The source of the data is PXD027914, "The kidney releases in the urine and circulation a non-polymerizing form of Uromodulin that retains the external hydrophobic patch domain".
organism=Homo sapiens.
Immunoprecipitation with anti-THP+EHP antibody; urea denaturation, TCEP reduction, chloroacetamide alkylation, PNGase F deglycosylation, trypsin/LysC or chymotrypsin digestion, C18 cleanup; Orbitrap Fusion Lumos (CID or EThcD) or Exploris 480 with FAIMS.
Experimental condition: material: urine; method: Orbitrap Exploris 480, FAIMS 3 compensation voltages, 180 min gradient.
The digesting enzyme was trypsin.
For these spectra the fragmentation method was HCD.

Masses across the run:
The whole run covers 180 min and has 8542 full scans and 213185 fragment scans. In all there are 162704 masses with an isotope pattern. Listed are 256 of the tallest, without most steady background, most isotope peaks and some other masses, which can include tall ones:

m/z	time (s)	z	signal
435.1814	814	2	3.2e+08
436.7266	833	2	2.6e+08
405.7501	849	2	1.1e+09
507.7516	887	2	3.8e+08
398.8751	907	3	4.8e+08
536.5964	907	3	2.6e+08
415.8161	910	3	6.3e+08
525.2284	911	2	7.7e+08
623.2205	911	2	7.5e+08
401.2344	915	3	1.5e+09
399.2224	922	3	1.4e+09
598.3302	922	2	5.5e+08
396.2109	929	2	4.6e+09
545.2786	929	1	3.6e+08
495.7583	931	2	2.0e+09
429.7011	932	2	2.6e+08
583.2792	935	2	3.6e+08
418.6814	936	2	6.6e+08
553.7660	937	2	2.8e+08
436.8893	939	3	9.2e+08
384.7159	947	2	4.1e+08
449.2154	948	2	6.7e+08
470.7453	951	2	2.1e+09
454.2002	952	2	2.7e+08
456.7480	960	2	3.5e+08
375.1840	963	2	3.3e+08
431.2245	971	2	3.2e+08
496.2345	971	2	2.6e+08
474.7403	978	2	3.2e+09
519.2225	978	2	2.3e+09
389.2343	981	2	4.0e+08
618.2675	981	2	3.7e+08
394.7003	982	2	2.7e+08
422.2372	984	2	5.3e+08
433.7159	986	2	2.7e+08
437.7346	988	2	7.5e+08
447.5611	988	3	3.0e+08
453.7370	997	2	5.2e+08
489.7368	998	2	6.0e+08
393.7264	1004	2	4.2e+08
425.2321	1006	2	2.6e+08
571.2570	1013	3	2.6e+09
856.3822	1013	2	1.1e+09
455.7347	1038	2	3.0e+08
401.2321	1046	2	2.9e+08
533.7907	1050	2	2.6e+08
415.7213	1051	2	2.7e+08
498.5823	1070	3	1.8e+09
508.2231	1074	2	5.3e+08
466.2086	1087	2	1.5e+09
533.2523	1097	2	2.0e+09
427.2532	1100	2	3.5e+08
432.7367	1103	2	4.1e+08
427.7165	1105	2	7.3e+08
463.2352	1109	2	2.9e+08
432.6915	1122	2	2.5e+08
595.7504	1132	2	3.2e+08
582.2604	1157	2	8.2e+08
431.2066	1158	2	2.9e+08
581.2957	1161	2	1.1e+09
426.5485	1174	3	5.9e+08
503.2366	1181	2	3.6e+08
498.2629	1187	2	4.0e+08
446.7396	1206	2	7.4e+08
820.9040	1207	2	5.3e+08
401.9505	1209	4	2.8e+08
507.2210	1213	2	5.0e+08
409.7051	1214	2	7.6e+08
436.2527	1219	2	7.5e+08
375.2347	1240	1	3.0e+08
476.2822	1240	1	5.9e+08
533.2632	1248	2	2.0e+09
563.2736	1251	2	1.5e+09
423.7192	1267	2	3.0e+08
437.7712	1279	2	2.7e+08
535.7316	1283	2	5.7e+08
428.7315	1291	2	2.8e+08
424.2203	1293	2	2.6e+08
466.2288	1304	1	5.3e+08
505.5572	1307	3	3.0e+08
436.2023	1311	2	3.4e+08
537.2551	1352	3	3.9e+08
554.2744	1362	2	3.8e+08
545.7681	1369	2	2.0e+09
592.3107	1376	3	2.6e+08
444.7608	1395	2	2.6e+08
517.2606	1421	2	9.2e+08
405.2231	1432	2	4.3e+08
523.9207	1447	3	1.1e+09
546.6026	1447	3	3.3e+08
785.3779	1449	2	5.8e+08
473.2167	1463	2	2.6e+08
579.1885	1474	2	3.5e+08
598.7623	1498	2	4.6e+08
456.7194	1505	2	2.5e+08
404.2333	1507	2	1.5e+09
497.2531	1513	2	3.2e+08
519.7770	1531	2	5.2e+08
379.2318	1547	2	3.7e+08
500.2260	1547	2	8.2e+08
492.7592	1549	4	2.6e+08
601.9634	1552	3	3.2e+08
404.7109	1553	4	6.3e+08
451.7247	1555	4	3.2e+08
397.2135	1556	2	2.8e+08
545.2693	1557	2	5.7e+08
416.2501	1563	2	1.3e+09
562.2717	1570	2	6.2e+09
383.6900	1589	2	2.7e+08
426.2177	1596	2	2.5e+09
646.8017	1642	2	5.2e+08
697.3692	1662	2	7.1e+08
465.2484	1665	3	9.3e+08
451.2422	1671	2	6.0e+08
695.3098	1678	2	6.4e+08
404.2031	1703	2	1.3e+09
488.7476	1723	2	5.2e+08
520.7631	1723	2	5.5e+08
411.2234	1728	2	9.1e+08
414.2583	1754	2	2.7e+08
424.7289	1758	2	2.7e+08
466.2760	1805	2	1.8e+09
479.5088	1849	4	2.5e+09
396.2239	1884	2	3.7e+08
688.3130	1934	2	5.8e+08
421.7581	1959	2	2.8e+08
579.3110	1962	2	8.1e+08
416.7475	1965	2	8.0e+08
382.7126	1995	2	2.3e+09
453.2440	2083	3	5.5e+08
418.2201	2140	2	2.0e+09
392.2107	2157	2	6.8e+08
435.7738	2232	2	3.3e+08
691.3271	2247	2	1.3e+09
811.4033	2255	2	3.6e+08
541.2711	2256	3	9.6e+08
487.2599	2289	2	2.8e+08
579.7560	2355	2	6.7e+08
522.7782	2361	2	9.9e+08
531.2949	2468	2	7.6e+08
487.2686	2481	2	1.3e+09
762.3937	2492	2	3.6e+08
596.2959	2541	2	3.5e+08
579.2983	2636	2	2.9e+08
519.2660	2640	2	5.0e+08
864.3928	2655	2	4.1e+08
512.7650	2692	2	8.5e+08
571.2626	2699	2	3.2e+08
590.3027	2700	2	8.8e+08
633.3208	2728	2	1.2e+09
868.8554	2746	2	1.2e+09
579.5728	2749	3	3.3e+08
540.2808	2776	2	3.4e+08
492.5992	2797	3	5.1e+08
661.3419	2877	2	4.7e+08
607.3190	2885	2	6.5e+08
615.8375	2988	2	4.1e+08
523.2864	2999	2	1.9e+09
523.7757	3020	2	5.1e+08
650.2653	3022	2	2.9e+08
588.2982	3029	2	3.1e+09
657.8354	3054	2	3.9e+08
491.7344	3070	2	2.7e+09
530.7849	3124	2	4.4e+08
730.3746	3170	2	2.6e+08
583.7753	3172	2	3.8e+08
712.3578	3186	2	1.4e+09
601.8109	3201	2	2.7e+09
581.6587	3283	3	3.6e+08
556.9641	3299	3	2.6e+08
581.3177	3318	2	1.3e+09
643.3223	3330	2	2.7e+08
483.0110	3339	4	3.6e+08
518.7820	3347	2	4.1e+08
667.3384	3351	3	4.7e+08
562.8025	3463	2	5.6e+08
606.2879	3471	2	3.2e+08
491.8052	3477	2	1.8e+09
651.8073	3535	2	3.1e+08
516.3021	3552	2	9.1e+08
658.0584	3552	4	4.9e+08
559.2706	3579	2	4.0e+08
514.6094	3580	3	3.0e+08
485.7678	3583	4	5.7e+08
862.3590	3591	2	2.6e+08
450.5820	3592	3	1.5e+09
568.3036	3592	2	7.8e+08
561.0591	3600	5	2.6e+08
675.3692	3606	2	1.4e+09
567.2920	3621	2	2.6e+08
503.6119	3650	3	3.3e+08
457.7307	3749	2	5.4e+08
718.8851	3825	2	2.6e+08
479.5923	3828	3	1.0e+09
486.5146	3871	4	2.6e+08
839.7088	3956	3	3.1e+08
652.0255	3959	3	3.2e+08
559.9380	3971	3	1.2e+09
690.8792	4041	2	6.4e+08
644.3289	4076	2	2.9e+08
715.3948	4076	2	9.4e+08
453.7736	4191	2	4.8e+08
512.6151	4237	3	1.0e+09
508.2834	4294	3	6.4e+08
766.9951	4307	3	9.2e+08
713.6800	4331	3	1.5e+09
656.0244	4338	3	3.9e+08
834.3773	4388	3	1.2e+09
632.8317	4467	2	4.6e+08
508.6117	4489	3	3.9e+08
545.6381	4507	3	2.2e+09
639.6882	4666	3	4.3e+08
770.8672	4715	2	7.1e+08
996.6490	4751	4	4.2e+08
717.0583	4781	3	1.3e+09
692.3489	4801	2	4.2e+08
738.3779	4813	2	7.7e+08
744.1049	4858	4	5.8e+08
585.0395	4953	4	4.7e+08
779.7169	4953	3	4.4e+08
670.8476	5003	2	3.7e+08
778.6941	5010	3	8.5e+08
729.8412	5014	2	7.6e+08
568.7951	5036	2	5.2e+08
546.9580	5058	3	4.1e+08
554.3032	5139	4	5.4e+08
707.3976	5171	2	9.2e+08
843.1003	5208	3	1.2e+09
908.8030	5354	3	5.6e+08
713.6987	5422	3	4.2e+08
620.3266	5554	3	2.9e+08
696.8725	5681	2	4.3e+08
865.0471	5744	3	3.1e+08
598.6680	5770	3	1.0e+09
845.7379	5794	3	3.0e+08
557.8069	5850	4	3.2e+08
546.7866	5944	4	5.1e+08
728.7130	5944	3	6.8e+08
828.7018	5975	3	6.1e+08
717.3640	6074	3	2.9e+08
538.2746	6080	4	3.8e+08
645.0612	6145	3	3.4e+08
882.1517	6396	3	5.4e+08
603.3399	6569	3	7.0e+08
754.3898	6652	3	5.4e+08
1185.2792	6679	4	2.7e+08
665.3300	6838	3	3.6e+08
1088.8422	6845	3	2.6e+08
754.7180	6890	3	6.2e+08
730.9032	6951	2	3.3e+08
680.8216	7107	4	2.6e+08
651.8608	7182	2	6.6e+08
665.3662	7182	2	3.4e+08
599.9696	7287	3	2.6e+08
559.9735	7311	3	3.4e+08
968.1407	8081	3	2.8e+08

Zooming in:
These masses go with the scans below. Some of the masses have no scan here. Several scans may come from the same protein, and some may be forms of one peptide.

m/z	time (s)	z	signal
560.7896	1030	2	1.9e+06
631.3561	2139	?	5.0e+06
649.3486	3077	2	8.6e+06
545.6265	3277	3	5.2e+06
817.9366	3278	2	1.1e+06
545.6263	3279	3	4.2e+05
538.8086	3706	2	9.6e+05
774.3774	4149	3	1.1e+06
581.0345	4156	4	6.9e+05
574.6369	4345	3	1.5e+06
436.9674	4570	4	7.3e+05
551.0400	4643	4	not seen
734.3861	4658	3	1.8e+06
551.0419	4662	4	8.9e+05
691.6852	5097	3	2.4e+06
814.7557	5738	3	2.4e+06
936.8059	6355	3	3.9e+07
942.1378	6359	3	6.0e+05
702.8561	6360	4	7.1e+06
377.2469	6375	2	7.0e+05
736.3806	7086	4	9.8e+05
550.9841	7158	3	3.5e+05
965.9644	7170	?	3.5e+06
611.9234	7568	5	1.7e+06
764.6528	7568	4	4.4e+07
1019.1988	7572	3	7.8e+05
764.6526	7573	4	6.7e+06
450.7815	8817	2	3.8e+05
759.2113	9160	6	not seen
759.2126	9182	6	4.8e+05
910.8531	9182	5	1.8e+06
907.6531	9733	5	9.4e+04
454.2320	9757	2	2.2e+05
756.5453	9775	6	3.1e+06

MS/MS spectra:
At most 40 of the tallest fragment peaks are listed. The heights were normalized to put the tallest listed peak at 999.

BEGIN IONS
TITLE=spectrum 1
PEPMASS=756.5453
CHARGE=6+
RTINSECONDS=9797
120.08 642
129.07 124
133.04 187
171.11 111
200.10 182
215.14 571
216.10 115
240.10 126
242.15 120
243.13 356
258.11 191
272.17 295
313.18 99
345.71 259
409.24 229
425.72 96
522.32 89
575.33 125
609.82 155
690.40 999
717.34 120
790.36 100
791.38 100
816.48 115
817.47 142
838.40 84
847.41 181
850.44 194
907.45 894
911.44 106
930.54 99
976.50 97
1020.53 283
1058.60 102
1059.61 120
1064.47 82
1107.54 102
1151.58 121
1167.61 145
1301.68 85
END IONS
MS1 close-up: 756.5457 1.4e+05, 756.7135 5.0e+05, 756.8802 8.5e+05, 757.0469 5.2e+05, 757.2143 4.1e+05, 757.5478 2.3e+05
What each peak is: 120.08 is immonium F; 133.04 is immonium C(cam); 171.11 is int(VA); 200.10 is int(AQ); 215.14 is a2; 216.10 is int(SQ); 240.10 is int(QE-18); 242.15 is int(LQ); 243.13 is b2; 258.11 is int(QE); 272.17 is y2; 345.71 is y6^2+; 409.24 is y3; 425.72 is y7^2+; 522.32 is y4; 575.33 is int(PVHLQ); 609.82 is b10^2+; 690.40 is y6; 817.47 is b7; 838.40 is b14-18^2+; 847.41 is b14^2+; 850.44 is y7; 907.45 is y8; 911.44 is b15^2+; 930.54 is b8; 1020.53 is y9; 1058.60 is b9; 1107.54 is y20-17^2+; 1151.58 is y21^2+; 1167.61 is y10
Candidates:
1. LEPVHLQLQC(cam)MSQEQLAQVAAN(deam)ATKEFTEAFLGC(cam)PAIHPR | moderate

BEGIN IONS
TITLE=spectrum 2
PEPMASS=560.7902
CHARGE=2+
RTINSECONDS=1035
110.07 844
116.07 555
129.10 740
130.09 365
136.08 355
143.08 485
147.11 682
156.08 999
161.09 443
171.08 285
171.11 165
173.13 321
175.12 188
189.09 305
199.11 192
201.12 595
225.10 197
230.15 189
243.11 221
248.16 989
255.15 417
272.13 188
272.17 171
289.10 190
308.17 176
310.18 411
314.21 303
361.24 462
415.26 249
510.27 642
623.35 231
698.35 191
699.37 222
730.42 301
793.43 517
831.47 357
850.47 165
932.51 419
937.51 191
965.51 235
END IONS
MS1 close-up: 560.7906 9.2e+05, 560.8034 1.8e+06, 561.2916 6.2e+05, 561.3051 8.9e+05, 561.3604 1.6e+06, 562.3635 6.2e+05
What each peak is: 110.07 is immonium H; 156.08 is y1; 171.11 is a2; 199.11 is b2; 225.10 is y2-18; 243.11 is y2; 510.27 is y9^2+; 793.43 is y7; 937.51 is a9; 965.51 is b9
Candidates:
1. TPEPRPSLSH | very strong

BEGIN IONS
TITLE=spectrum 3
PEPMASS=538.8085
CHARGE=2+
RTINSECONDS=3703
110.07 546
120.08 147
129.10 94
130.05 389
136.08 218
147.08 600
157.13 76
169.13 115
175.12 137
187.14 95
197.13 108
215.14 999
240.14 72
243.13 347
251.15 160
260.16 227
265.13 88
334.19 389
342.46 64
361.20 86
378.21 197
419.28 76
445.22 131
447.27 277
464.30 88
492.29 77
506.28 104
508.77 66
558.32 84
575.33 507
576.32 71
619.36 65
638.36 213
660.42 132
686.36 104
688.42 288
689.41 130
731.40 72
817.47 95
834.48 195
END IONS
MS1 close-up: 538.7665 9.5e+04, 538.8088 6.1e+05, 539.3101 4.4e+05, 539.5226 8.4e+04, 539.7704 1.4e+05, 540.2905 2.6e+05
What each peak is: 110.07 is immonium H; 130.05 is y1-17; 147.08 is y1; 169.13 is int(PV-28); 197.13 is int(PV); 215.14 is a2; 243.13 is b2; 251.15 is int(HL); 260.16 is y2; 334.19 is int(PVH); 447.27 is int(PVHL); 492.29 is int(HLQL); 575.33 is int(PVHLQ); 576.32 is b5; 638.36 is y5; 688.42 is int(PVHLQL); 834.48 is y7
Candidates:
1. LEPVHLQLQ | very strong

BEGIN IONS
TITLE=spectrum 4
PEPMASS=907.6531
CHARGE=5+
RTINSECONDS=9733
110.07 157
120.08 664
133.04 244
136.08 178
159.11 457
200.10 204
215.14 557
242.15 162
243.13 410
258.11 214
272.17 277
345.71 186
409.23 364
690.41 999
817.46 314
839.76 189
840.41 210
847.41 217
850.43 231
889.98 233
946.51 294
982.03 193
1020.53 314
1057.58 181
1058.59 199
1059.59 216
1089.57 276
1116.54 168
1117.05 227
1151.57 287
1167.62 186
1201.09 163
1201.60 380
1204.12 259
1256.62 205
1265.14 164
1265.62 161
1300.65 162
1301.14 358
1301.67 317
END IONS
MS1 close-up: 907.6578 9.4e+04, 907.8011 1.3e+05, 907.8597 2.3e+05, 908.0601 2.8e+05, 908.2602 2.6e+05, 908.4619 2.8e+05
What each peak is: 110.07 is immonium H; 120.08 is immonium F; 133.04 is immonium C(cam); 200.10 is int(AQ); 215.14 is a2; 242.15 is int(LQ); 243.13 is b2; 258.11 is int(QE); 272.17 is y2; 345.71 is y6^2+; 409.23 is y3; 690.41 is y6; 817.46 is b7; 847.41 is b14^2+; 850.43 is y7; 1020.53 is y9; 1058.59 is b9; 1059.59 is b9 iso1; 1117.05 is b19^2+; 1151.57 is y21^2+; 1167.62 is y10; 1201.09 is y22^2+; 1201.60 is b10-17; 1256.62 is y23-17^2+; 1265.14 is y23^2+; 1300.65 is y24^2+; 1301.14 is y24^2+ iso1
Candidates:
1. LEPVHLQLQC(cam)MSQEQLAQVAAN(deam)ATKEFTEAFLGC(cam)PAIHPR | moderate

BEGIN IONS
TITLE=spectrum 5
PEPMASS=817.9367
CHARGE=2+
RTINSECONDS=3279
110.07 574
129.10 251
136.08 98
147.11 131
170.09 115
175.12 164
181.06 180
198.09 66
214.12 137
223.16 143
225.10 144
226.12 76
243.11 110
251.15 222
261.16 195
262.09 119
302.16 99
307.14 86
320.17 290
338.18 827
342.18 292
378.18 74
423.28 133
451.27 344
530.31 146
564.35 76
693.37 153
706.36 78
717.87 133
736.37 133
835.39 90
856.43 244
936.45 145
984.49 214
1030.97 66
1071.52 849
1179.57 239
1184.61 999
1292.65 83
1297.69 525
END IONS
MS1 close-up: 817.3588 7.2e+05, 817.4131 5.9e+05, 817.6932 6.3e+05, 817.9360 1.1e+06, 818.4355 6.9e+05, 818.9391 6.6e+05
What each peak is: 110.07 is immonium H; 136.08 is immonium Y; 175.12 is y1; 223.16 is int(HL-28); 225.10 is int(SH); 251.15 is int(HL); 320.17 is b3-18; 338.18 is b3; 451.27 is b4; 530.31 is y6; 564.35 is b5; 693.37 is y7; 717.87 is y13^2+; 856.43 is y8; 984.49 is y9; 1071.52 is y10; 1184.61 is y11; 1297.69 is y12
Candidates:
1. LSHLLSQYYGAGVAR | very strong

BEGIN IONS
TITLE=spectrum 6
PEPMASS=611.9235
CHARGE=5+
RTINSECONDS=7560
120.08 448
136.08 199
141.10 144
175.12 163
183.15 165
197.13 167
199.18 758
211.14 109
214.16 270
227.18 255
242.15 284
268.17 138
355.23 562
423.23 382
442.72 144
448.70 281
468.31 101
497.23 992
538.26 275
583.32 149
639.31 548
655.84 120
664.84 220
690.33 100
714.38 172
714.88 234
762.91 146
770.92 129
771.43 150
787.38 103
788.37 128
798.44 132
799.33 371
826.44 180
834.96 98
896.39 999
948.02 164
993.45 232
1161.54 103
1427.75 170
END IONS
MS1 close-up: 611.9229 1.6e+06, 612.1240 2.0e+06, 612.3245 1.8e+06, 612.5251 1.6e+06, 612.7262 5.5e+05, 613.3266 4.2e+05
What each peak is: 120.08 is immonium F; 136.08 is immonium Y; 175.12 is y1; 183.15 is int(LP-28); 197.13 is int(VP); 199.18 is a2; 211.14 is int(LP); 214.16 is int(LQ-28); 227.18 is b2; 242.15 is int(LQ); 268.17 is int(PLG); 355.23 is b3; 423.23 is y3; 448.70 is y7^2+; 468.31 is b4; 497.23 is y8^2+; 538.26 is y4; 639.31 is y5; 799.33 is y6; 896.39 is y7; 948.02 is b16^2+; 993.45 is y8; 1161.54 is y10
Candidates:
1. LLQLPLGFLYVHHTYVPAPPC(cam)TDFTR | strong

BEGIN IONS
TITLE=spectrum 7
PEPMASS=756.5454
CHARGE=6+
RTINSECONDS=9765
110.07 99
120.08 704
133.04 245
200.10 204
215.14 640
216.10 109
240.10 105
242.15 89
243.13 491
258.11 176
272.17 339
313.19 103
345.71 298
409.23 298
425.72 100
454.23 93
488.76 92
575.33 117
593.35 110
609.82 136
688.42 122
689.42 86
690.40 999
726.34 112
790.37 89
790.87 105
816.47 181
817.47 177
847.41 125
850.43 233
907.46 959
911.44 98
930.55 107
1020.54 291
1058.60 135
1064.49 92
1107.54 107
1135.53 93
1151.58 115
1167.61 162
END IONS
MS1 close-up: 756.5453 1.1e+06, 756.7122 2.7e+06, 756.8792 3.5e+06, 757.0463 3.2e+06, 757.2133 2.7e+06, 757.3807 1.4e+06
What each peak is: 110.07 is immonium H; 120.08 is immonium F; 133.04 is immonium C(cam); 200.10 is int(AQ); 215.14 is a2; 216.10 is int(SQ); 240.10 is int(QE-18); 242.15 is int(LQ); 243.13 is b2; 258.11 is int(QE); 272.17 is y2; 313.19 is int(QLA); 345.71 is y6^2+; 409.23 is y3; 425.72 is y7^2+; 454.23 is y8^2+; 575.33 is int(PVHLQ); 593.35 is y5; 609.82 is b10^2+; 690.40 is y6; 847.41 is b14^2+; 850.43 is y7; 907.46 is y8; 911.44 is b15^2+; 930.55 is b8; 1020.54 is y9; 1058.60 is b9; 1107.54 is y20-17^2+; 1151.58 is y21^2+; 1167.61 is y10
Candidates:
1. LEPVHLQLQC(cam)MSQEQLAQVAAN(deam)ATKEFTEAFLGC(cam)PAIHPR | moderate
2. LEPVHLQLQC(cam)MSQEQLAQVAANATKEFTEAFLGC(cam)PAIHPR as its M+1 isotope | very weak
3. LEPVHLQLQC(cam)MSQEQLAQ(deam)VAANATKEFTEAFLGC(cam)PAIHPR | very weak
A deamidated peptide is hard to tell from a heavier isotope of the unmodified one.

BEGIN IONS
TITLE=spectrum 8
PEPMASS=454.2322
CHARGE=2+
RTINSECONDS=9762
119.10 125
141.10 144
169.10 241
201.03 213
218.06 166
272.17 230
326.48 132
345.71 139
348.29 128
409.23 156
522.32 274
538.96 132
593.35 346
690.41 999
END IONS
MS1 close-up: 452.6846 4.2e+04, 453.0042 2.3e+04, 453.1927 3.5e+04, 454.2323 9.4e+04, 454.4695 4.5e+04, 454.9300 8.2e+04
What each peak is: 141.10 is int(PA-28); 169.10 is int(PA); 218.06 is b2; 272.17 is y2; 345.71 is y6^2+; 409.23 is y3; 522.32 is y4; 593.35 is y5; 690.41 is y6
Candidates:
1. GC(cam)PAIHPR | very strong

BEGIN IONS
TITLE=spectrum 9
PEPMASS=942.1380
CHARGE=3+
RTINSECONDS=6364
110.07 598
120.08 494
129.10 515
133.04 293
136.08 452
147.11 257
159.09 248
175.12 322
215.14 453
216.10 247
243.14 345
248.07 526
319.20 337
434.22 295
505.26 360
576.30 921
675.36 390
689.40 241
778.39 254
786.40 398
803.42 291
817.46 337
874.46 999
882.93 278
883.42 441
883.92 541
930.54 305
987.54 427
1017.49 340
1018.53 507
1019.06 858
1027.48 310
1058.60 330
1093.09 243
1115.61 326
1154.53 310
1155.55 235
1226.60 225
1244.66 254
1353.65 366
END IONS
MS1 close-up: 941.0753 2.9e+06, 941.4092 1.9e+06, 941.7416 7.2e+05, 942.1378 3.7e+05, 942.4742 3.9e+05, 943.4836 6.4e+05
What each peak is: 110.07 is immonium H; 129.10 is y1-18; 133.04 is immonium C(cam); 147.11 is y1; 215.14 is a2; 216.10 is int(SQ); 243.14 is b2; 319.20 is y3; 434.22 is y4; 505.26 is y5; 576.30 is b5; 675.36 is y7; 689.40 is b6; 786.40 is y8-17; 803.42 is y8; 817.46 is b7; 874.46 is y9; 930.54 is b8; 987.54 is y10; 1058.60 is b9; 1115.61 is y11; 1244.66 is y12
Candidates:
1. LEPVHLQLQC(cam)M(ox)SQEQLAQVAAN(deam)ATK | very strong

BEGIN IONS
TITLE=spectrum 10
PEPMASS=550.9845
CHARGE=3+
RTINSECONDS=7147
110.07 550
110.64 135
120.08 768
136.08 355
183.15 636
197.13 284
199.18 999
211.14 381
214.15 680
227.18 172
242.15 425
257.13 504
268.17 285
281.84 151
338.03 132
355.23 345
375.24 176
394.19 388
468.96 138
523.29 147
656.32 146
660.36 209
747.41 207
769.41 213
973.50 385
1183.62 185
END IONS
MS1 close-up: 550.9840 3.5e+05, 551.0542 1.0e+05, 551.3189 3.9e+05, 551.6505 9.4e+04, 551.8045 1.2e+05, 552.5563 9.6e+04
What each peak is: 110.07 is immonium H; 120.08 is immonium F; 136.08 is immonium Y; 183.15 is int(LP-28); 199.18 is a2; 211.14 is int(LP); 214.15 is int(LQ-28); 227.18 is b2; 242.15 is int(LQ); 257.13 is y2; 268.17 is int(PLG); 355.23 is b3; 394.19 is y3; 656.32 is y5; 769.41 is y6; 973.50 is y8; 1183.62 is y10
Candidates:
1. LLQLPLGFLYVHHT | very strong

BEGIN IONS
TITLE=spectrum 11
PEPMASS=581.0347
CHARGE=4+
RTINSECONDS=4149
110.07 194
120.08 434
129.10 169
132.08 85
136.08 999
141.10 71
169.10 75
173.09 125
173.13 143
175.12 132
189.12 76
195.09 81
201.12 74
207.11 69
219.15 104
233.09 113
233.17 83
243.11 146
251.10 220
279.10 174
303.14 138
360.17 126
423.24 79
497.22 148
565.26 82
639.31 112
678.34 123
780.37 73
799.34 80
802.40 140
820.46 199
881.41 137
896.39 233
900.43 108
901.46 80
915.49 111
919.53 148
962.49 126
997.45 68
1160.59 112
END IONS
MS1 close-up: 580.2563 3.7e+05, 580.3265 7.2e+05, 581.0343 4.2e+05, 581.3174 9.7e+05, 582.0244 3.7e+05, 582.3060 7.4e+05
Compared with scan 6, the neutral mass is about 734.47 Da lighter. Shared peaks include scan 6's y1, y3, y5, y6, y7 and y8^2+.
What each peak is: 110.07 is immonium H; 120.08 is immonium F; 136.08 is immonium Y; 141.10 is int(PA-28); 169.10 is int(PA); 175.12 is y1; 233.17 is a2; 423.24 is y3; 497.22 is y8^2+; 639.31 is y5; 799.34 is y6; 896.39 is y7; 1160.59 is b9
Candidates:
1. FLYVHHTYVPAPPC(cam)TDFTR | strong

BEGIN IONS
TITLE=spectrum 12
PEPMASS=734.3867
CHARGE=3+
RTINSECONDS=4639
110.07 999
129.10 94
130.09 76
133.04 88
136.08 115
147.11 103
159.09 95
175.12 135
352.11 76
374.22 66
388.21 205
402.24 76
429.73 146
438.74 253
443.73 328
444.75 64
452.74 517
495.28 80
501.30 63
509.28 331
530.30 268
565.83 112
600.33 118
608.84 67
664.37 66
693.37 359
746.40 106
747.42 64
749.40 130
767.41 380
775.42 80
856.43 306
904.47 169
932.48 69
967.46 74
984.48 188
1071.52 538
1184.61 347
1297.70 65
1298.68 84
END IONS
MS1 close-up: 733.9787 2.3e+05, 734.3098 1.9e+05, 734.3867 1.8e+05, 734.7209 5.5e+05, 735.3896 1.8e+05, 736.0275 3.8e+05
Relative to scan 5, this peptide measures about 566.28 Da heavier. Shared peaks include that scan's y1, y6, y7, y8, y9, y10, y11 and y12. Moved by the same mass: that scan's b3 to 904.47 (b8 here).
What each peak is: 110.07 is immonium H; 136.08 is immonium Y; 175.12 is y1; 402.24 is y4; 443.73 is b8-18^2+; 452.74 is b8^2+; 509.28 is b9^2+; 530.30 is y6; 565.83 is b10^2+; 600.33 is b11-18^2+; 664.37 is b12-18^2+; 693.37 is y7; 749.40 is b7-18; 767.41 is b7; 856.43 is y8; 904.47 is b8; 967.46 is y9-17; 984.48 is y9; 1071.52 is y10; 1184.61 is y11; 1297.70 is y12
Candidates:
1. EPRPSLSHLLSQYYGAGVAR | very strong

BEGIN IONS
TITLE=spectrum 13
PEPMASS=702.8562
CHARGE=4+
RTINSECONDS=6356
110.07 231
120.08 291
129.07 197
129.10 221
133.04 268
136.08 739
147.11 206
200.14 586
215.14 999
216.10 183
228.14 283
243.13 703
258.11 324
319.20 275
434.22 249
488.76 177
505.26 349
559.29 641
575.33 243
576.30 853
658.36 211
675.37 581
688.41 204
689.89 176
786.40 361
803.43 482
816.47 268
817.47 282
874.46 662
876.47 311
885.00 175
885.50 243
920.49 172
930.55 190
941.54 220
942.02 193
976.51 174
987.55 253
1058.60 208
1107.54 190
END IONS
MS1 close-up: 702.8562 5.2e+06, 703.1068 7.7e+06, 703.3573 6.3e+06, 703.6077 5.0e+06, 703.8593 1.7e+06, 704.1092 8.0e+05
Against scan 9, this peptide measures about 16.00 Da lighter. Shared peaks include scan 9's y1, y3, y4, y5, y7, y8, y9 and y10.
What each peak is: 110.07 is immonium H; 129.10 is y1-18; 133.04 is immonium C(cam); 147.11 is y1; 200.14 is int(QV-28); 215.14 is a2; 216.10 is int(SQ); 228.14 is int(QV); 243.13 is b2; 258.11 is int(QE); 319.20 is y3; 434.22 is y4; 505.26 is y5; 575.33 is int(PVHLQ); 576.30 is y6; 675.37 is y7; 688.41 is int(PVHLQL); 786.40 is y8-17; 803.43 is y8; 817.47 is b7; 874.46 is y9; 930.55 is b8; 987.55 is y10; 1058.60 is b9
Candidates:
1. LEPVHLQLQC(cam)MSQEQLAQVAAN(deam)ATK | very strong

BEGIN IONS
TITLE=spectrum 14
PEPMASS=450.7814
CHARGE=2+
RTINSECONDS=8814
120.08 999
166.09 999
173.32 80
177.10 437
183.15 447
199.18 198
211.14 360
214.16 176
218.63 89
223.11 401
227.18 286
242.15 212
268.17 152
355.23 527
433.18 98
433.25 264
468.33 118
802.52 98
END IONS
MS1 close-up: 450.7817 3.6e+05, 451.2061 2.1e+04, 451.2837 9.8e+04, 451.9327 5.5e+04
Compared with scan 10, this peptide measures about 750.38 Da lighter. The peaks in common include scan 10's b2 and b3. Shifted by that mass: scan 10's y10 to 433.25 (y4 here).
What each peak is: 120.08 is immonium F; 166.09 is y1; 183.15 is int(LP-28); 199.18 is a2; 211.14 is int(LP); 214.16 is int(LQ-28); 223.11 is y2; 227.18 is b2; 242.15 is int(LQ); 268.17 is int(PLG); 355.23 is b3; 433.25 is y4
Candidates:
1. LLQLPLGF | very strong

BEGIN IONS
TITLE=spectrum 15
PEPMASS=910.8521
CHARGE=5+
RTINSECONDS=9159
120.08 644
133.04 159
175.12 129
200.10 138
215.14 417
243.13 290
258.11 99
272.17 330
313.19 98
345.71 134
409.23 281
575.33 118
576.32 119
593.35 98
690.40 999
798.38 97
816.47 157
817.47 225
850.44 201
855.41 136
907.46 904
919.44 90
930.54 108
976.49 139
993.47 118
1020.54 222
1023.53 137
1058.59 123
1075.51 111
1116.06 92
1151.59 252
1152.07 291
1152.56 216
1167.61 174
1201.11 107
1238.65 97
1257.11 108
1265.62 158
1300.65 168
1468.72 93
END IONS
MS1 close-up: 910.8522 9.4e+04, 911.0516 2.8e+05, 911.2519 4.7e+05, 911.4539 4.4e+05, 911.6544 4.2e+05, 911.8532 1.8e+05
Relative to scan 9, this peptide measures about 1725.83 Da heavier. The peaks in common include that scan's b2, b5, b7, b8 and b9.
What each peak is: 120.08 is immonium F; 133.04 is immonium C(cam); 175.12 is y1; 200.10 is int(AQ); 215.14 is a2; 243.13 is b2; 258.11 is int(QE); 272.17 is y2; 313.19 is int(QLA); 345.71 is y6^2+; 409.23 is y3; 575.33 is int(PVHLQ); 576.32 is b5; 593.35 is y5; 690.40 is y6; 817.47 is b7; 850.44 is y7; 855.41 is b14^2+; 907.46 is y8; 919.44 is b15^2+; 930.54 is b8; 1020.54 is y9; 1058.59 is b9; 1075.51 is b18^2+; 1116.06 is y20^2+; 1151.59 is y21^2+; 1152.07 is b20-17^2+; 1167.61 is y10; 1201.11 is y22^2+; 1238.65 is y11; 1300.65 is y24^2+; 1468.72 is y13
Candidates:
1. LEPVHLQLQC(cam)M(ox)SQEQLAQVAAN(deam)ATKEFTEAFLGC(cam)PAIHPR | moderate

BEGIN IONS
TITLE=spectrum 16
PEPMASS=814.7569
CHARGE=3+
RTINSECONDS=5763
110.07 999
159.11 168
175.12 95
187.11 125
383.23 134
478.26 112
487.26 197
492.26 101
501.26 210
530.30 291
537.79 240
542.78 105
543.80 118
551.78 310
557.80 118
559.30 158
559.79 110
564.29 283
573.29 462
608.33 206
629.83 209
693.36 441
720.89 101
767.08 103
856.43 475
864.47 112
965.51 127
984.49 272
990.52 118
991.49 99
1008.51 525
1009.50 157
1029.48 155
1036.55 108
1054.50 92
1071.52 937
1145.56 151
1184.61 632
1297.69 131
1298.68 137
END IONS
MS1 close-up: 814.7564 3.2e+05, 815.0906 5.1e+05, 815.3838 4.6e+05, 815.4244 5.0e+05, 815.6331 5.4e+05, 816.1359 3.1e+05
What each peak is: 110.07 is immonium H; 175.12 is y1; 530.30 is y6; 564.29 is b10-18^2+; 573.29 is b10^2+; 629.83 is b11^2+; 693.36 is y7; 720.89 is b13-18^2+; 856.43 is y8; 984.49 is y9; 990.52 is b9-18; 991.49 is b9-17; 1008.51 is b9; 1036.55 is y19^2+; 1054.50 is y10-17; 1071.52 is y10; 1145.56 is b10; 1184.61 is y11; 1297.69 is y12; 1298.68 is y12 iso1
Candidates:
1. (carb)-TPEPRPSLSHLLSQYYGAGVAR | very weak

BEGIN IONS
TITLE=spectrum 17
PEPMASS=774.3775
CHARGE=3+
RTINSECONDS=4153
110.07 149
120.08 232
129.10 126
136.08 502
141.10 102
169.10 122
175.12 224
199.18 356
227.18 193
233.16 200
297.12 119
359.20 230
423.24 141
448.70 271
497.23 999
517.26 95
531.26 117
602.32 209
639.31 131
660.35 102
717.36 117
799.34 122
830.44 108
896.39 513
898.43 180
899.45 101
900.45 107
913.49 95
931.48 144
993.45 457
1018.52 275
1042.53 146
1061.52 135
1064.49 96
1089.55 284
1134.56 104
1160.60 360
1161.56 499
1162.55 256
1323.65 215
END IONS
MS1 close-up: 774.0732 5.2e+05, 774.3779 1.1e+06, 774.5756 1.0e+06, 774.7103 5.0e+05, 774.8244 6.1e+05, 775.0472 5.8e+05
Same neutral mass as scan 11, at another charge and at about the same time. Recurring here: scan 11's b9, y1, y3, y5, y6, y7 and y8^2+.
What each peak is: 110.07 is immonium H; 120.08 is immonium F; 136.08 is immonium Y; 141.10 is int(PA-28); 169.10 is int(PA); 175.12 is y1; 233.16 is a2; 423.24 is y3; 448.70 is y7^2+; 497.23 is y8^2+; 531.26 is b8^2+; 639.31 is y5; 660.35 is b5; 799.34 is y6; 896.39 is y7; 993.45 is y8; 1061.52 is b8; 1064.49 is y9; 1160.60 is b9
Candidates:
1. FLYVHHTYVPAPPC(cam)TDFTR | very strong

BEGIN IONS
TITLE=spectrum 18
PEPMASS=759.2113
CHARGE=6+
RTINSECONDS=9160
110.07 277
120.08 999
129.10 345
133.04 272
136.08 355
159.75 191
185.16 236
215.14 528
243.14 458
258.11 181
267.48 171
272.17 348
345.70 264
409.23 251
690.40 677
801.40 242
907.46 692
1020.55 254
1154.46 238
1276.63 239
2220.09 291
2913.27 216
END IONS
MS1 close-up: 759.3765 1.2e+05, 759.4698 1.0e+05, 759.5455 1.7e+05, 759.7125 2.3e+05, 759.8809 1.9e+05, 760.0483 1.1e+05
What each peak is: 110.07 is immonium H; 120.08 is immonium F; 133.04 is immonium C(cam); 215.14 is a2; 243.14 is b2; 258.11 is int(QE); 272.17 is y2; 345.70 is y6^2+; 409.23 is y3; 690.40 is y6; 907.46 is y8; 1020.55 is y9
Candidates:
1. LEPVHLQLQC(cam)M(ox)SQEQLAQVAAN(deam)ATKEFTEAFLGC(cam)PAIHPR | very weak
2. LEPVHLQ(deam)LQC(cam)M(ox)SQEQLAQVAANATKEFTEAFLGC(cam)PAIHPR | very weak
3. LEPVHLQLQC(cam)M(ox)SQEQLAQVAANATKEFTEAFLGC(cam)PAIHPR as its M+1 isotope | very weak
4. LEPVHLQLQ(deam)C(cam)M(ox)SQEQLAQVAANATKEFTEAFLGC(cam)PAIHPR | very weak
A deamidated peptide is hard to tell from a heavier isotope of the unmodified one.

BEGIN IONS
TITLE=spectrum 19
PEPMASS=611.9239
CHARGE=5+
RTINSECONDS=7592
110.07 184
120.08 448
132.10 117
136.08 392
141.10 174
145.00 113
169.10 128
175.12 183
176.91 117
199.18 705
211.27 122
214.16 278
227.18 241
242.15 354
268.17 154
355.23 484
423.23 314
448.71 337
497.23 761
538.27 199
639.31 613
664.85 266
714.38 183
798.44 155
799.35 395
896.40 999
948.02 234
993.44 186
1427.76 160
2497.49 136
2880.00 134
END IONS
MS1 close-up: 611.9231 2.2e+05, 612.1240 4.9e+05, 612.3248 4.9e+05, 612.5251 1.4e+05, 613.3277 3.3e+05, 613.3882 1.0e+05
The same precursor as scan 6. The peaks in common include that scan's y3, y4, y5, y6, y7, y7^2+, y8 and y8^2+.
What each peak is: 110.07 is immonium H; 120.08 is immonium F; 136.08 is immonium Y; 141.10 is int(PA-28); 169.10 is int(PA); 175.12 is y1; 199.18 is a2; 214.16 is int(LQ-28); 227.18 is b2; 242.15 is int(LQ); 268.17 is int(PLG); 355.23 is b3; 423.23 is y3; 448.71 is y7^2+; 497.23 is y8^2+; 538.27 is y4; 639.31 is y5; 799.35 is y6; 896.40 is y7; 948.02 is b16^2+; 993.44 is y8
Candidates:
1. LLQLPLGFLYVHHTYVPAPPC(cam)TDFTR | strong

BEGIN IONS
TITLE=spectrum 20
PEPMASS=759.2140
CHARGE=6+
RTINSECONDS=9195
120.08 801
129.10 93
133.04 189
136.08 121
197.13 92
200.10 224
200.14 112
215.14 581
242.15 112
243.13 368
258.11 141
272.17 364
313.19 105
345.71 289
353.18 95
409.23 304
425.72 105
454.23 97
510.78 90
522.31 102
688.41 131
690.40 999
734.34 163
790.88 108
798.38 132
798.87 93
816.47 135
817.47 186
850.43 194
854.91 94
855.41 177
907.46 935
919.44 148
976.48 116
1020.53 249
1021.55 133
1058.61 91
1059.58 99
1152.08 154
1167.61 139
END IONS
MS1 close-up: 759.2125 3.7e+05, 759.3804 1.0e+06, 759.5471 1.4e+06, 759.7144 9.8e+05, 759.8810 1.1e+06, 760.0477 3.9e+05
What each peak is: 120.08 is immonium F; 133.04 is immonium C(cam); 197.13 is int(PV); 200.10 is int(AQ); 215.14 is a2; 242.15 is int(LQ); 243.13 is b2; 258.11 is int(QE); 272.17 is y2; 313.19 is int(QLA); 345.71 is y6^2+; 409.23 is y3; 425.72 is y7^2+; 454.23 is y8^2+; 510.78 is y9^2+; 522.31 is y4; 688.41 is int(PVHLQL); 690.40 is y6; 790.88 is b13^2+; 817.47 is b7; 850.43 is y7; 855.41 is b14^2+; 907.46 is y8; 919.44 is b15^2+; 1020.53 is y9; 1058.61 is b9; 1152.08 is b20-17^2+; 1167.61 is y10
Candidates:
1. LEPVHLQLQC(cam)M(ox)SQEQLAQVAANATKEFTEAFLGC(cam)PAIHPR as its M+1 isotope | strong

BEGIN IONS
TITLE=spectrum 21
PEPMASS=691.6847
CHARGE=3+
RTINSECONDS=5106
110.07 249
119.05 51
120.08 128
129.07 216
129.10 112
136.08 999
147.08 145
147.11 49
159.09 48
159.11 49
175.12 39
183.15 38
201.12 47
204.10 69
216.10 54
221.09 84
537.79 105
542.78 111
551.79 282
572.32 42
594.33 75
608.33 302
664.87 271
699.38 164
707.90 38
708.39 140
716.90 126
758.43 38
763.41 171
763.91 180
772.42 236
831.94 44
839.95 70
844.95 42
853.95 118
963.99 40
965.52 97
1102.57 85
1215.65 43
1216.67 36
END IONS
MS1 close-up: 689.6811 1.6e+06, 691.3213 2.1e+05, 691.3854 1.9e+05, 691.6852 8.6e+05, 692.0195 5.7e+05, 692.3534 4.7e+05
What each peak is: 110.07 is immonium H; 129.07 is y2-18; 136.08 is immonium Y; 147.08 is y2; 201.12 is int(SL); 204.10 is y3; 216.10 is int(SQ); 221.09 is int(YG); 542.78 is b10-18^2+; 551.79 is b10^2+; 608.33 is b11^2+; 664.87 is b12^2+; 699.38 is b13-18^2+; 708.39 is b13^2+; 763.41 is b14-18^2+; 763.91 is b14-17^2+; 772.42 is b14^2+; 844.95 is b15-18^2+; 853.95 is b15^2+; 963.99 is b17^2+; 1102.57 is b10; 1215.65 is b11
Candidates:
1. TPEPRPSLSHLLSQYYGAG | very strong

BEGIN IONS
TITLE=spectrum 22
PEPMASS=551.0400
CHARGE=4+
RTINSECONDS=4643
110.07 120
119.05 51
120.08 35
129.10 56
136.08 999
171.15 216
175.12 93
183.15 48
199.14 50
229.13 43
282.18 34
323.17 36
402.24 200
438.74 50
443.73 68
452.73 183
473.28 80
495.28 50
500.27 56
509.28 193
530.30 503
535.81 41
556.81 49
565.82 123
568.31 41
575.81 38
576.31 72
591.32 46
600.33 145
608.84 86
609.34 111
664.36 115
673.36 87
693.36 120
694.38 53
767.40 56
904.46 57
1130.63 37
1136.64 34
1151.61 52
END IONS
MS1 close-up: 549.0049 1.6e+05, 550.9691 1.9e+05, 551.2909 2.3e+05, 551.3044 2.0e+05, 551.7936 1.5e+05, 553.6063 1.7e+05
Same neutral mass as scan 12, at another charge and at about the same time. Shared peaks include scan 12's b8, b8^2+, b9^2+, b10^2+, y1, y4, y6 and y7.
What each peak is: 110.07 is immonium H; 136.08 is immonium Y; 175.12 is y1; 229.13 is y2-17; 402.24 is y4; 443.73 is b8-18^2+; 452.73 is b8^2+; 473.28 is y5; 500.27 is b9-18^2+; 509.28 is b9^2+; 530.30 is y6; 556.81 is b10-18^2+; 565.82 is b10^2+; 600.33 is b11-18^2+; 609.34 is b11^2+; 664.36 is b12-18^2+; 673.36 is b12^2+; 693.36 is y7; 767.40 is b7; 904.46 is b8; 1130.63 is b10
Candidates:
1. EPRPSLSHLLSQYYGAGVAR | very strong

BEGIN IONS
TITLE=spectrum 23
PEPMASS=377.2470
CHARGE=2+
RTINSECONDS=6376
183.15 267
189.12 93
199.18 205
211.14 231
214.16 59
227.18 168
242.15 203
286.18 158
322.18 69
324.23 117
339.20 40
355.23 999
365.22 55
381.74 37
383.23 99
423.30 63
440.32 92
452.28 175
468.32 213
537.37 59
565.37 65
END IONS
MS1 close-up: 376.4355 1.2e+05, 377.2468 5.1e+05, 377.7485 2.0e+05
Compared with scan 14, the neutral mass is about 147.07 Da lighter. Recurring here: that scan's b2 and b3. Moved by the same mass: scan 14's y4 to 286.18 (y3 here).
What each peak is: 183.15 is int(LP-28); 189.12 is y2; 199.18 is a2; 211.14 is int(LP); 214.16 is int(LQ-28); 227.18 is b2; 242.15 is int(LQ); 286.18 is y3; 324.23 is int(LPL); 339.20 is int(QLP); 355.23 is b3; 440.32 is a4; 452.28 is int(LQLP); 468.32 is b4; 537.37 is a5; 565.37 is b5
Candidates:
1. LLQLPLG | strong

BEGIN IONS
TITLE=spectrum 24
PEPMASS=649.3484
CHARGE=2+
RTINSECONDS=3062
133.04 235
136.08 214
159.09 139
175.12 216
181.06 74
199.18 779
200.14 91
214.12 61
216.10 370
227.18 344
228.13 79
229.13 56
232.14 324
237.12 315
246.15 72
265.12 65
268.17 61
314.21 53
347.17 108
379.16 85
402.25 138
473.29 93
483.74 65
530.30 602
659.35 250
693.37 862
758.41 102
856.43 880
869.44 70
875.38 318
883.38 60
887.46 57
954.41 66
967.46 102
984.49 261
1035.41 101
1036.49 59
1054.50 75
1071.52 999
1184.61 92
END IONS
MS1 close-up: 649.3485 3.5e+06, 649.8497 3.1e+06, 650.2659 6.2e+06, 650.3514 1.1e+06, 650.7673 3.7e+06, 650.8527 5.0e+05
Against scan 5, this peptide measures about 337.18 Da lighter. Shared peaks include scan 5's y1, y6, y7, y8, y9, y10 and y11. Moved by the same mass: that scan's b5 to 227.18 (b2 here).
What each peak is: 136.08 is immonium Y; 175.12 is y1; 199.18 is a2; 216.10 is int(SQ); 227.18 is b2; 228.13 is int(AGV); 229.13 is y2-17; 246.15 is y2; 314.21 is b3; 379.16 is int(SQY); 402.25 is y4; 473.29 is y5; 530.30 is y6; 693.37 is y7; 856.43 is y8; 967.46 is y9-17; 984.49 is y9; 1054.50 is y10-17; 1071.52 is y10; 1184.61 is y11
Candidates:
1. LLSQYYGAGVAR | very strong

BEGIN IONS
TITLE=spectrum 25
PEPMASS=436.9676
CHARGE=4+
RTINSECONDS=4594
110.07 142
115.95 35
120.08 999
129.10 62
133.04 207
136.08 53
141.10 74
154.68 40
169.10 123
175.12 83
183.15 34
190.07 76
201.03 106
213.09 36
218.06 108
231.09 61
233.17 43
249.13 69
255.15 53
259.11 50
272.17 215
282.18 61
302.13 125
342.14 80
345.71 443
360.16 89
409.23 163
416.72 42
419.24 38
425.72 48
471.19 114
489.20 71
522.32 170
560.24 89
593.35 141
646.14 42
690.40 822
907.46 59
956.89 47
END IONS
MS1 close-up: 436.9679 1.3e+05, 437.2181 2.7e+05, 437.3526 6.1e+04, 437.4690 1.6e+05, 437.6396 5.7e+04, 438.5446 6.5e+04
Against scan 8, this peptide measures about 837.39 Da heavier. Shared peaks include scan 8's y2, y3, y4, y5, y6 and y6^2+.
What each peak is: 110.07 is immonium H; 120.08 is immonium F; 133.04 is immonium C(cam); 141.10 is int(PA-28); 169.10 is int(PA); 175.12 is y1; 190.07 is int(GC(cam)-28); 218.06 is int(GC(cam)); 249.13 is a2; 255.15 is y2-17; 259.11 is b2-18; 272.17 is y2; 282.18 is int(PAI); 302.13 is int(TEA); 345.71 is y6^2+; 360.16 is b3-18; 409.23 is y3; 419.24 is int(PAIH); 425.72 is y7^2+; 489.20 is b4-18; 522.32 is y4; 560.24 is b5-18; 593.35 is y5; 690.40 is y6; 907.46 is y8
Candidates:
1. EFTEAFLGC(cam)PAIHPR | very strong

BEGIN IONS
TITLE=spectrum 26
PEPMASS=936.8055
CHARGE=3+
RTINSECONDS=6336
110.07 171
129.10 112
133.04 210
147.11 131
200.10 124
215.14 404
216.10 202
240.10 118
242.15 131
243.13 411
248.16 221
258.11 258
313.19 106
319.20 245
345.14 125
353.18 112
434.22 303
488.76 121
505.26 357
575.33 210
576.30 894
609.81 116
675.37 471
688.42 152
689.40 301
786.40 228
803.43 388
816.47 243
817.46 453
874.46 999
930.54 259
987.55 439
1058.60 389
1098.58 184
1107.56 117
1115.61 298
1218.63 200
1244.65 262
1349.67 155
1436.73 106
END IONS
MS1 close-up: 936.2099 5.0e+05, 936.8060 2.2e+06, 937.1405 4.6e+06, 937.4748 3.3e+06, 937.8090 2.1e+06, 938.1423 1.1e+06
The same neutral mass as scan 13, at another charge and at about the same time. The peaks in common include scan 13's y3, y4, y5, y6, y7, y8, y9 and y10.
What each peak is: 110.07 is immonium H; 129.10 is y1-18; 133.04 is immonium C(cam); 147.11 is y1; 200.10 is int(AQ); 215.14 is a2; 216.10 is int(SQ); 240.10 is int(QE-18); 242.15 is int(LQ); 243.13 is b2; 248.16 is y2; 258.11 is int(QE); 313.19 is int(QLA); 319.20 is y3; 345.14 is int(SQE); 434.22 is y4; 505.26 is y5; 575.33 is int(PVHLQ); 576.30 is y6; 609.81 is b10^2+; 675.37 is y7; 689.40 is b6; 786.40 is y8-17; 803.43 is y8; 817.46 is b7; 874.46 is y9; 930.54 is b8; 987.55 is y10; 1058.60 is b9; 1098.58 is y11-17; 1115.61 is y11; 1218.63 is b10; 1244.65 is y12; 1349.67 is b11
Candidates:
1. LEPVHLQLQC(cam)MSQEQLAQVAAN(deam)ATK | very strong

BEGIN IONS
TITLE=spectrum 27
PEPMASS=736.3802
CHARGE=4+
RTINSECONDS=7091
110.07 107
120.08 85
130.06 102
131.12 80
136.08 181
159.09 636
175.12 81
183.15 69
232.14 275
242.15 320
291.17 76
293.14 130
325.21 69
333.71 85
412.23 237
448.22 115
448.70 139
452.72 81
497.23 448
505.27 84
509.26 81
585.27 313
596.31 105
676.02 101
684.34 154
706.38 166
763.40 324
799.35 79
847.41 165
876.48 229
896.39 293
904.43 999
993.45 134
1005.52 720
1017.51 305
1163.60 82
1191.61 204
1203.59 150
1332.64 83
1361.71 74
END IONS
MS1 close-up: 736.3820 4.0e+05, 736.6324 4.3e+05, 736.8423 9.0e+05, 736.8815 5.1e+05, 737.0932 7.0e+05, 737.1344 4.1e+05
Relative to scan 6, the neutral mass is about 113.09 Da lighter. Shared peaks include scan 6's y1, y6, y7, y7^2+, y8 and y8^2+. Moved by the same mass: that scan's b3 to 242.15 (b2 here).
What each peak is: 110.07 is immonium H; 120.08 is immonium F; 136.08 is immonium Y; 175.12 is y1; 242.15 is b2; 448.70 is y7^2+; 497.23 is y8^2+; 799.35 is y6; 896.39 is y7; 993.45 is y8
Candidates:
1. LQLPLGFLYVHHTYVPAPPC(cam)TDFTR | weak

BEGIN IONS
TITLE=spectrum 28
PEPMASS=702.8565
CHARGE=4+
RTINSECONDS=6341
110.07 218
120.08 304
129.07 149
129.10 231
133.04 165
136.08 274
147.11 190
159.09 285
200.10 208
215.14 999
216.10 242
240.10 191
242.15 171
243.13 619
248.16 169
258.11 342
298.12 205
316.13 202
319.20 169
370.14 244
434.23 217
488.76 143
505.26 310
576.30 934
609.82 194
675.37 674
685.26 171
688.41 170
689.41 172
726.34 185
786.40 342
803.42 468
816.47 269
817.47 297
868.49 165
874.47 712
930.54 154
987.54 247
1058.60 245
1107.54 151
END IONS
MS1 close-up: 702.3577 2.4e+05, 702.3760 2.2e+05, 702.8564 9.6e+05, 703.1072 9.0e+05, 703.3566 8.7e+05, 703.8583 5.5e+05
The same precursor as scan 13 and at about the same time. Shared peaks include scan 13's y3, y4, y5, y6, y7, y8, y9 and y10.
What each peak is: 110.07 is immonium H; 129.10 is y1-18; 133.04 is immonium C(cam); 147.11 is y1; 200.10 is int(AQ); 215.14 is a2; 216.10 is int(SQ); 240.10 is int(QE-18); 242.15 is int(LQ); 243.13 is b2; 248.16 is y2; 258.11 is int(QE); 319.20 is y3; 434.23 is y4; 505.26 is y5; 576.30 is y6; 609.82 is b10^2+; 675.37 is y7; 688.41 is int(PVHLQL); 786.40 is y8-17; 803.42 is y8; 874.47 is y9; 930.54 is b8; 987.54 is y10; 1058.60 is b9
Candidates:
1. LEPVHLQLQC(cam)MSQEQLAQVAAN(deam)ATK | very strong

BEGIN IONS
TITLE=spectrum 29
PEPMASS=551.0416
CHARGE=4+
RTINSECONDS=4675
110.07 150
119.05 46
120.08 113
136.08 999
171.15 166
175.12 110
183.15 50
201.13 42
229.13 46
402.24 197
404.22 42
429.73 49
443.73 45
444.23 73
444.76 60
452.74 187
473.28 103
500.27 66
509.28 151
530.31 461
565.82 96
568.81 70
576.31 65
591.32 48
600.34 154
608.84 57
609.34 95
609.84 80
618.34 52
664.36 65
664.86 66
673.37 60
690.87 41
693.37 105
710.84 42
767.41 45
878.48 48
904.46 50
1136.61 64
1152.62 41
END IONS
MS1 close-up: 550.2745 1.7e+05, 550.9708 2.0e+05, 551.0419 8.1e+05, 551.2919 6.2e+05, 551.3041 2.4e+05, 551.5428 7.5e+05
The same neutral mass as scan 12, at another charge. Shared peaks include scan 12's b8, b8^2+, b9^2+, b10^2+, y1, y4, y6 and y7.
What each peak is: 110.07 is immonium H; 136.08 is immonium Y; 175.12 is y1; 201.13 is int(SL); 229.13 is y2-17; 402.24 is y4; 443.73 is b8-18^2+; 452.74 is b8^2+; 473.28 is y5; 500.27 is b9-18^2+; 509.28 is b9^2+; 530.31 is y6; 565.82 is b10^2+; 600.34 is b11-18^2+; 609.34 is b11^2+; 664.36 is b12-18^2+; 664.86 is b12-17^2+; 673.37 is b12^2+; 693.37 is y7; 767.41 is b7; 904.46 is b8
Candidates:
1. EPRPSLSHLLSQYYGAGVAR | very strong

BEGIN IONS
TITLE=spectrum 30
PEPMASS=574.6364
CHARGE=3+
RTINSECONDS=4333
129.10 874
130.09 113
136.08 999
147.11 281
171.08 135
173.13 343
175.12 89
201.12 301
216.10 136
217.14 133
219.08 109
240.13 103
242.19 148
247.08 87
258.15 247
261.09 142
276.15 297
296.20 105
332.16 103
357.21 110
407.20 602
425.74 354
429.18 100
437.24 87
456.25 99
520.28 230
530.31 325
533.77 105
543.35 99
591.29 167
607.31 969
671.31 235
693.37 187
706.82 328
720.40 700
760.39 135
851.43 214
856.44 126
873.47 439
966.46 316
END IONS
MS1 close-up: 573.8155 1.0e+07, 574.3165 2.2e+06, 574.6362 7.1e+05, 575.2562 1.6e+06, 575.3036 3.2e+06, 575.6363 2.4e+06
Against scan 5, the neutral mass is about 87.03 Da heavier. Shared peaks include scan 5's y1, y6, y7 and y8.
What each peak is: 136.08 is immonium Y; 173.13 is a2; 175.12 is y1; 201.12 is b2; 530.31 is y6; 693.37 is y7; 856.44 is y8
Candidates:
1. SLSHLLSQYYGAGVAR | moderate

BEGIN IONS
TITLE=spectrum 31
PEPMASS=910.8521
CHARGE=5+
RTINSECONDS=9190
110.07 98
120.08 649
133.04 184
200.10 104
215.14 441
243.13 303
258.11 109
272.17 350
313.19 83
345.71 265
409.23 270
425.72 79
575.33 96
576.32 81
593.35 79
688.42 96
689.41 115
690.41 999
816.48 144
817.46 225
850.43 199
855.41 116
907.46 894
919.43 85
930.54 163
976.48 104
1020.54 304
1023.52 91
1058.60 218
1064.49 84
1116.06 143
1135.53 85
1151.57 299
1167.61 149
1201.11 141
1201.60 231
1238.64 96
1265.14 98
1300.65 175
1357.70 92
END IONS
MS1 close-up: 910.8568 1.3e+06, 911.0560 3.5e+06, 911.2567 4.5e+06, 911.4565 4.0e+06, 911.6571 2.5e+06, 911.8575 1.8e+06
Against scan 9, the neutral mass is about 1725.83 Da heavier. Recurring here: that scan's b2, b7, b8 and b9.
What each peak is: 110.07 is immonium H; 120.08 is immonium F; 133.04 is immonium C(cam); 200.10 is int(AQ); 215.14 is a2; 243.13 is b2; 258.11 is int(QE); 272.17 is y2; 313.19 is int(QLA); 345.71 is y6^2+; 409.23 is y3; 425.72 is y7^2+; 575.33 is int(PVHLQ); 576.32 is b5; 593.35 is y5; 690.41 is y6; 817.46 is b7; 850.43 is y7; 855.41 is b14^2+; 907.46 is y8; 919.43 is b15^2+; 930.54 is b8; 1020.54 is y9; 1058.60 is b9; 1116.06 is y20^2+; 1151.57 is y21^2+; 1167.61 is y10; 1201.11 is y22^2+; 1201.60 is b10-17; 1238.64 is y11; 1265.14 is y23^2+; 1300.65 is y24^2+
Candidates:
1. LEPVHLQLQC(cam)M(ox)SQEQLAQVAAN(deam)ATKEFTEAFLGC(cam)PAIHPR | moderate

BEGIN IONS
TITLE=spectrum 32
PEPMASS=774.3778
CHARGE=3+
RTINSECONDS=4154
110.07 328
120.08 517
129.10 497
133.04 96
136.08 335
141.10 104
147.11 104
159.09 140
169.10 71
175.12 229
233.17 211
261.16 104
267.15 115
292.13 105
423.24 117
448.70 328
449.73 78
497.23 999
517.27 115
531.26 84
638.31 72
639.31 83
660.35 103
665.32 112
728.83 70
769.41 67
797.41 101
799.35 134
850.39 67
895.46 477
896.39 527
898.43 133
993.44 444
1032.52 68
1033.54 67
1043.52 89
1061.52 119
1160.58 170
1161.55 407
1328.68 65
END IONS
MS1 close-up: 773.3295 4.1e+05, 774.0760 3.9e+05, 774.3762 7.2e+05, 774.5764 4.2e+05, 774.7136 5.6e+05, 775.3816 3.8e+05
Same precursor as scan 17 and at about the same time. Shared peaks include scan 17's y1, y3, y5, y6, y7, y7^2+, y8 and y8^2+.
What each peak is: 110.07 is immonium H; 120.08 is immonium F; 133.04 is immonium C(cam); 136.08 is immonium Y; 141.10 is int(PA-28); 169.10 is int(PA); 175.12 is y1; 233.17 is a2; 261.16 is b2; 423.24 is y3; 448.70 is y7^2+; 449.73 is b7^2+; 497.23 is y8^2+; 531.26 is b8^2+; 639.31 is y5; 660.35 is b5; 797.41 is b6; 799.35 is y6; 896.39 is y7; 993.44 is y8; 1043.52 is b8-18; 1061.52 is b8; 1160.58 is b9; 1161.55 is y10; 1328.68 is b11
Candidates:
1. FLYVHHTYVPAPPC(cam)TDFTR | very strong

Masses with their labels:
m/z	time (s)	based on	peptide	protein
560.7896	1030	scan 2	TPEPRPSLSH	PGLYRP2
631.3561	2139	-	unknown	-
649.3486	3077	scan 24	LLSQYYGAGVAR	PGLYRP2
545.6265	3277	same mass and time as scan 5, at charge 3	LSHLLSQYYGAGVAR	PGLYRP2
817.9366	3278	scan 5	LSHLLSQYYGAGVAR	PGLYRP2
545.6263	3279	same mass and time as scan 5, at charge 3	LSHLLSQYYGAGVAR	PGLYRP2
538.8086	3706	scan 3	LEPVHLQLQ	PGLYRP2
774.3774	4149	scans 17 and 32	FLYVHHTYVPAPPC(cam)TDFTR	PGLYRP2
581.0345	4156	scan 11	FLYVHHTYVPAPPC(cam)TDFTR	PGLYRP2
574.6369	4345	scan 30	SLSHLLSQYYGAGVAR (uncertain)	PGLYRP2, if the peptide is right
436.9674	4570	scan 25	EFTEAFLGC(cam)PAIHPR	PGLYRP2
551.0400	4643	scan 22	EPRPSLSHLLSQYYGAGVAR	PGLYRP2
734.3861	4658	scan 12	EPRPSLSHLLSQYYGAGVAR	PGLYRP2
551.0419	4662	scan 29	EPRPSLSHLLSQYYGAGVAR	PGLYRP2
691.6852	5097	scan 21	TPEPRPSLSHLLSQYYGAG	PGLYRP2
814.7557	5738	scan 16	(carb)-TPEPRPSLSHLLSQYYGAGVAR (only a guess)	PGLYRP2, if the peptide is right
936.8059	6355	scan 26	LEPVHLQLQC(cam)MSQEQLAQVAAN(deam)ATK	PGLYRP2
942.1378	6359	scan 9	LEPVHLQLQC(cam)M(ox)SQEQLAQVAAN(deam)ATK	PGLYRP2
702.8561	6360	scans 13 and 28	LEPVHLQLQC(cam)MSQEQLAQVAAN(deam)ATK	PGLYRP2
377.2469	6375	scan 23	LLQLPLG	PGLYRP2 (or a close relative)
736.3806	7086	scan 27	LQLPLGFLYVHHTYVPAPPC(cam)TDFTR (uncertain)	PGLYRP2, if the peptide is right
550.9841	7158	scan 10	LLQLPLGFLYVHHT	PGLYRP2
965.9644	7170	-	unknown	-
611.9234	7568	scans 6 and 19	LLQLPLGFLYVHHTYVPAPPC(cam)TDFTR	PGLYRP2
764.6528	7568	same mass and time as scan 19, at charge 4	LLQLPLGFLYVHHTYVPAPPC(cam)TDFTR	PGLYRP2
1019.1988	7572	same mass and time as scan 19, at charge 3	LLQLPLGFLYVHHTYVPAPPC(cam)TDFTR	PGLYRP2
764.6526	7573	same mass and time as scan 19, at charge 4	LLQLPLGFLYVHHTYVPAPPC(cam)TDFTR	PGLYRP2
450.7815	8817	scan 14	LLQLPLGF	PGLYRP2
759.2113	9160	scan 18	LEPVHLQLQC(cam)M(ox)SQEQLAQVAAN(deam)ATKEFTEAFLGC(cam)PAIHPR (only a guess)	PGLYRP2, if the peptide is right
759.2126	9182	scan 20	LEPVHLQLQC(cam)M(ox)SQEQLAQVAANATKEFTEAFLGC(cam)PAIHPR as its M+1 isotope	PGLYRP2
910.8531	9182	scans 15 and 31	LEPVHLQLQC(cam)M(ox)SQEQLAQVAAN(deam)ATKEFTEAFLGC(cam)PAIHPR (uncertain)	PGLYRP2, if the peptide is right
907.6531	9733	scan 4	LEPVHLQLQC(cam)MSQEQLAQVAAN(deam)ATKEFTEAFLGC(cam)PAIHPR (uncertain)	PGLYRP2, if the peptide is right
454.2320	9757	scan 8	GC(cam)PAIHPR	PGLYRP2
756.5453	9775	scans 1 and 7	LEPVHLQLQC(cam)MSQEQLAQVAAN(deam)ATKEFTEAFLGC(cam)PAIHPR (uncertain)	PGLYRP2, if the peptide is right

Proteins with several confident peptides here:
- Scans 2, 3, 5, 6, 7, 8, 9, 10, 11, 12, 13, 14, 17, 19, 20, 21, 22, 23, 24, 25, 26, 28, 29 and 32: 15 peptides of N-acetylmuramoyl-L-alanine amidase (PGLYRP2, Q96PD5). These scans cover residues 289-310, 346-385 and 399-424 of its 576 residues. 1 of the peptides could also come from a close relative. Scans 1, 4, 15, 16, 18, 27, 30 and 31 may belong here too.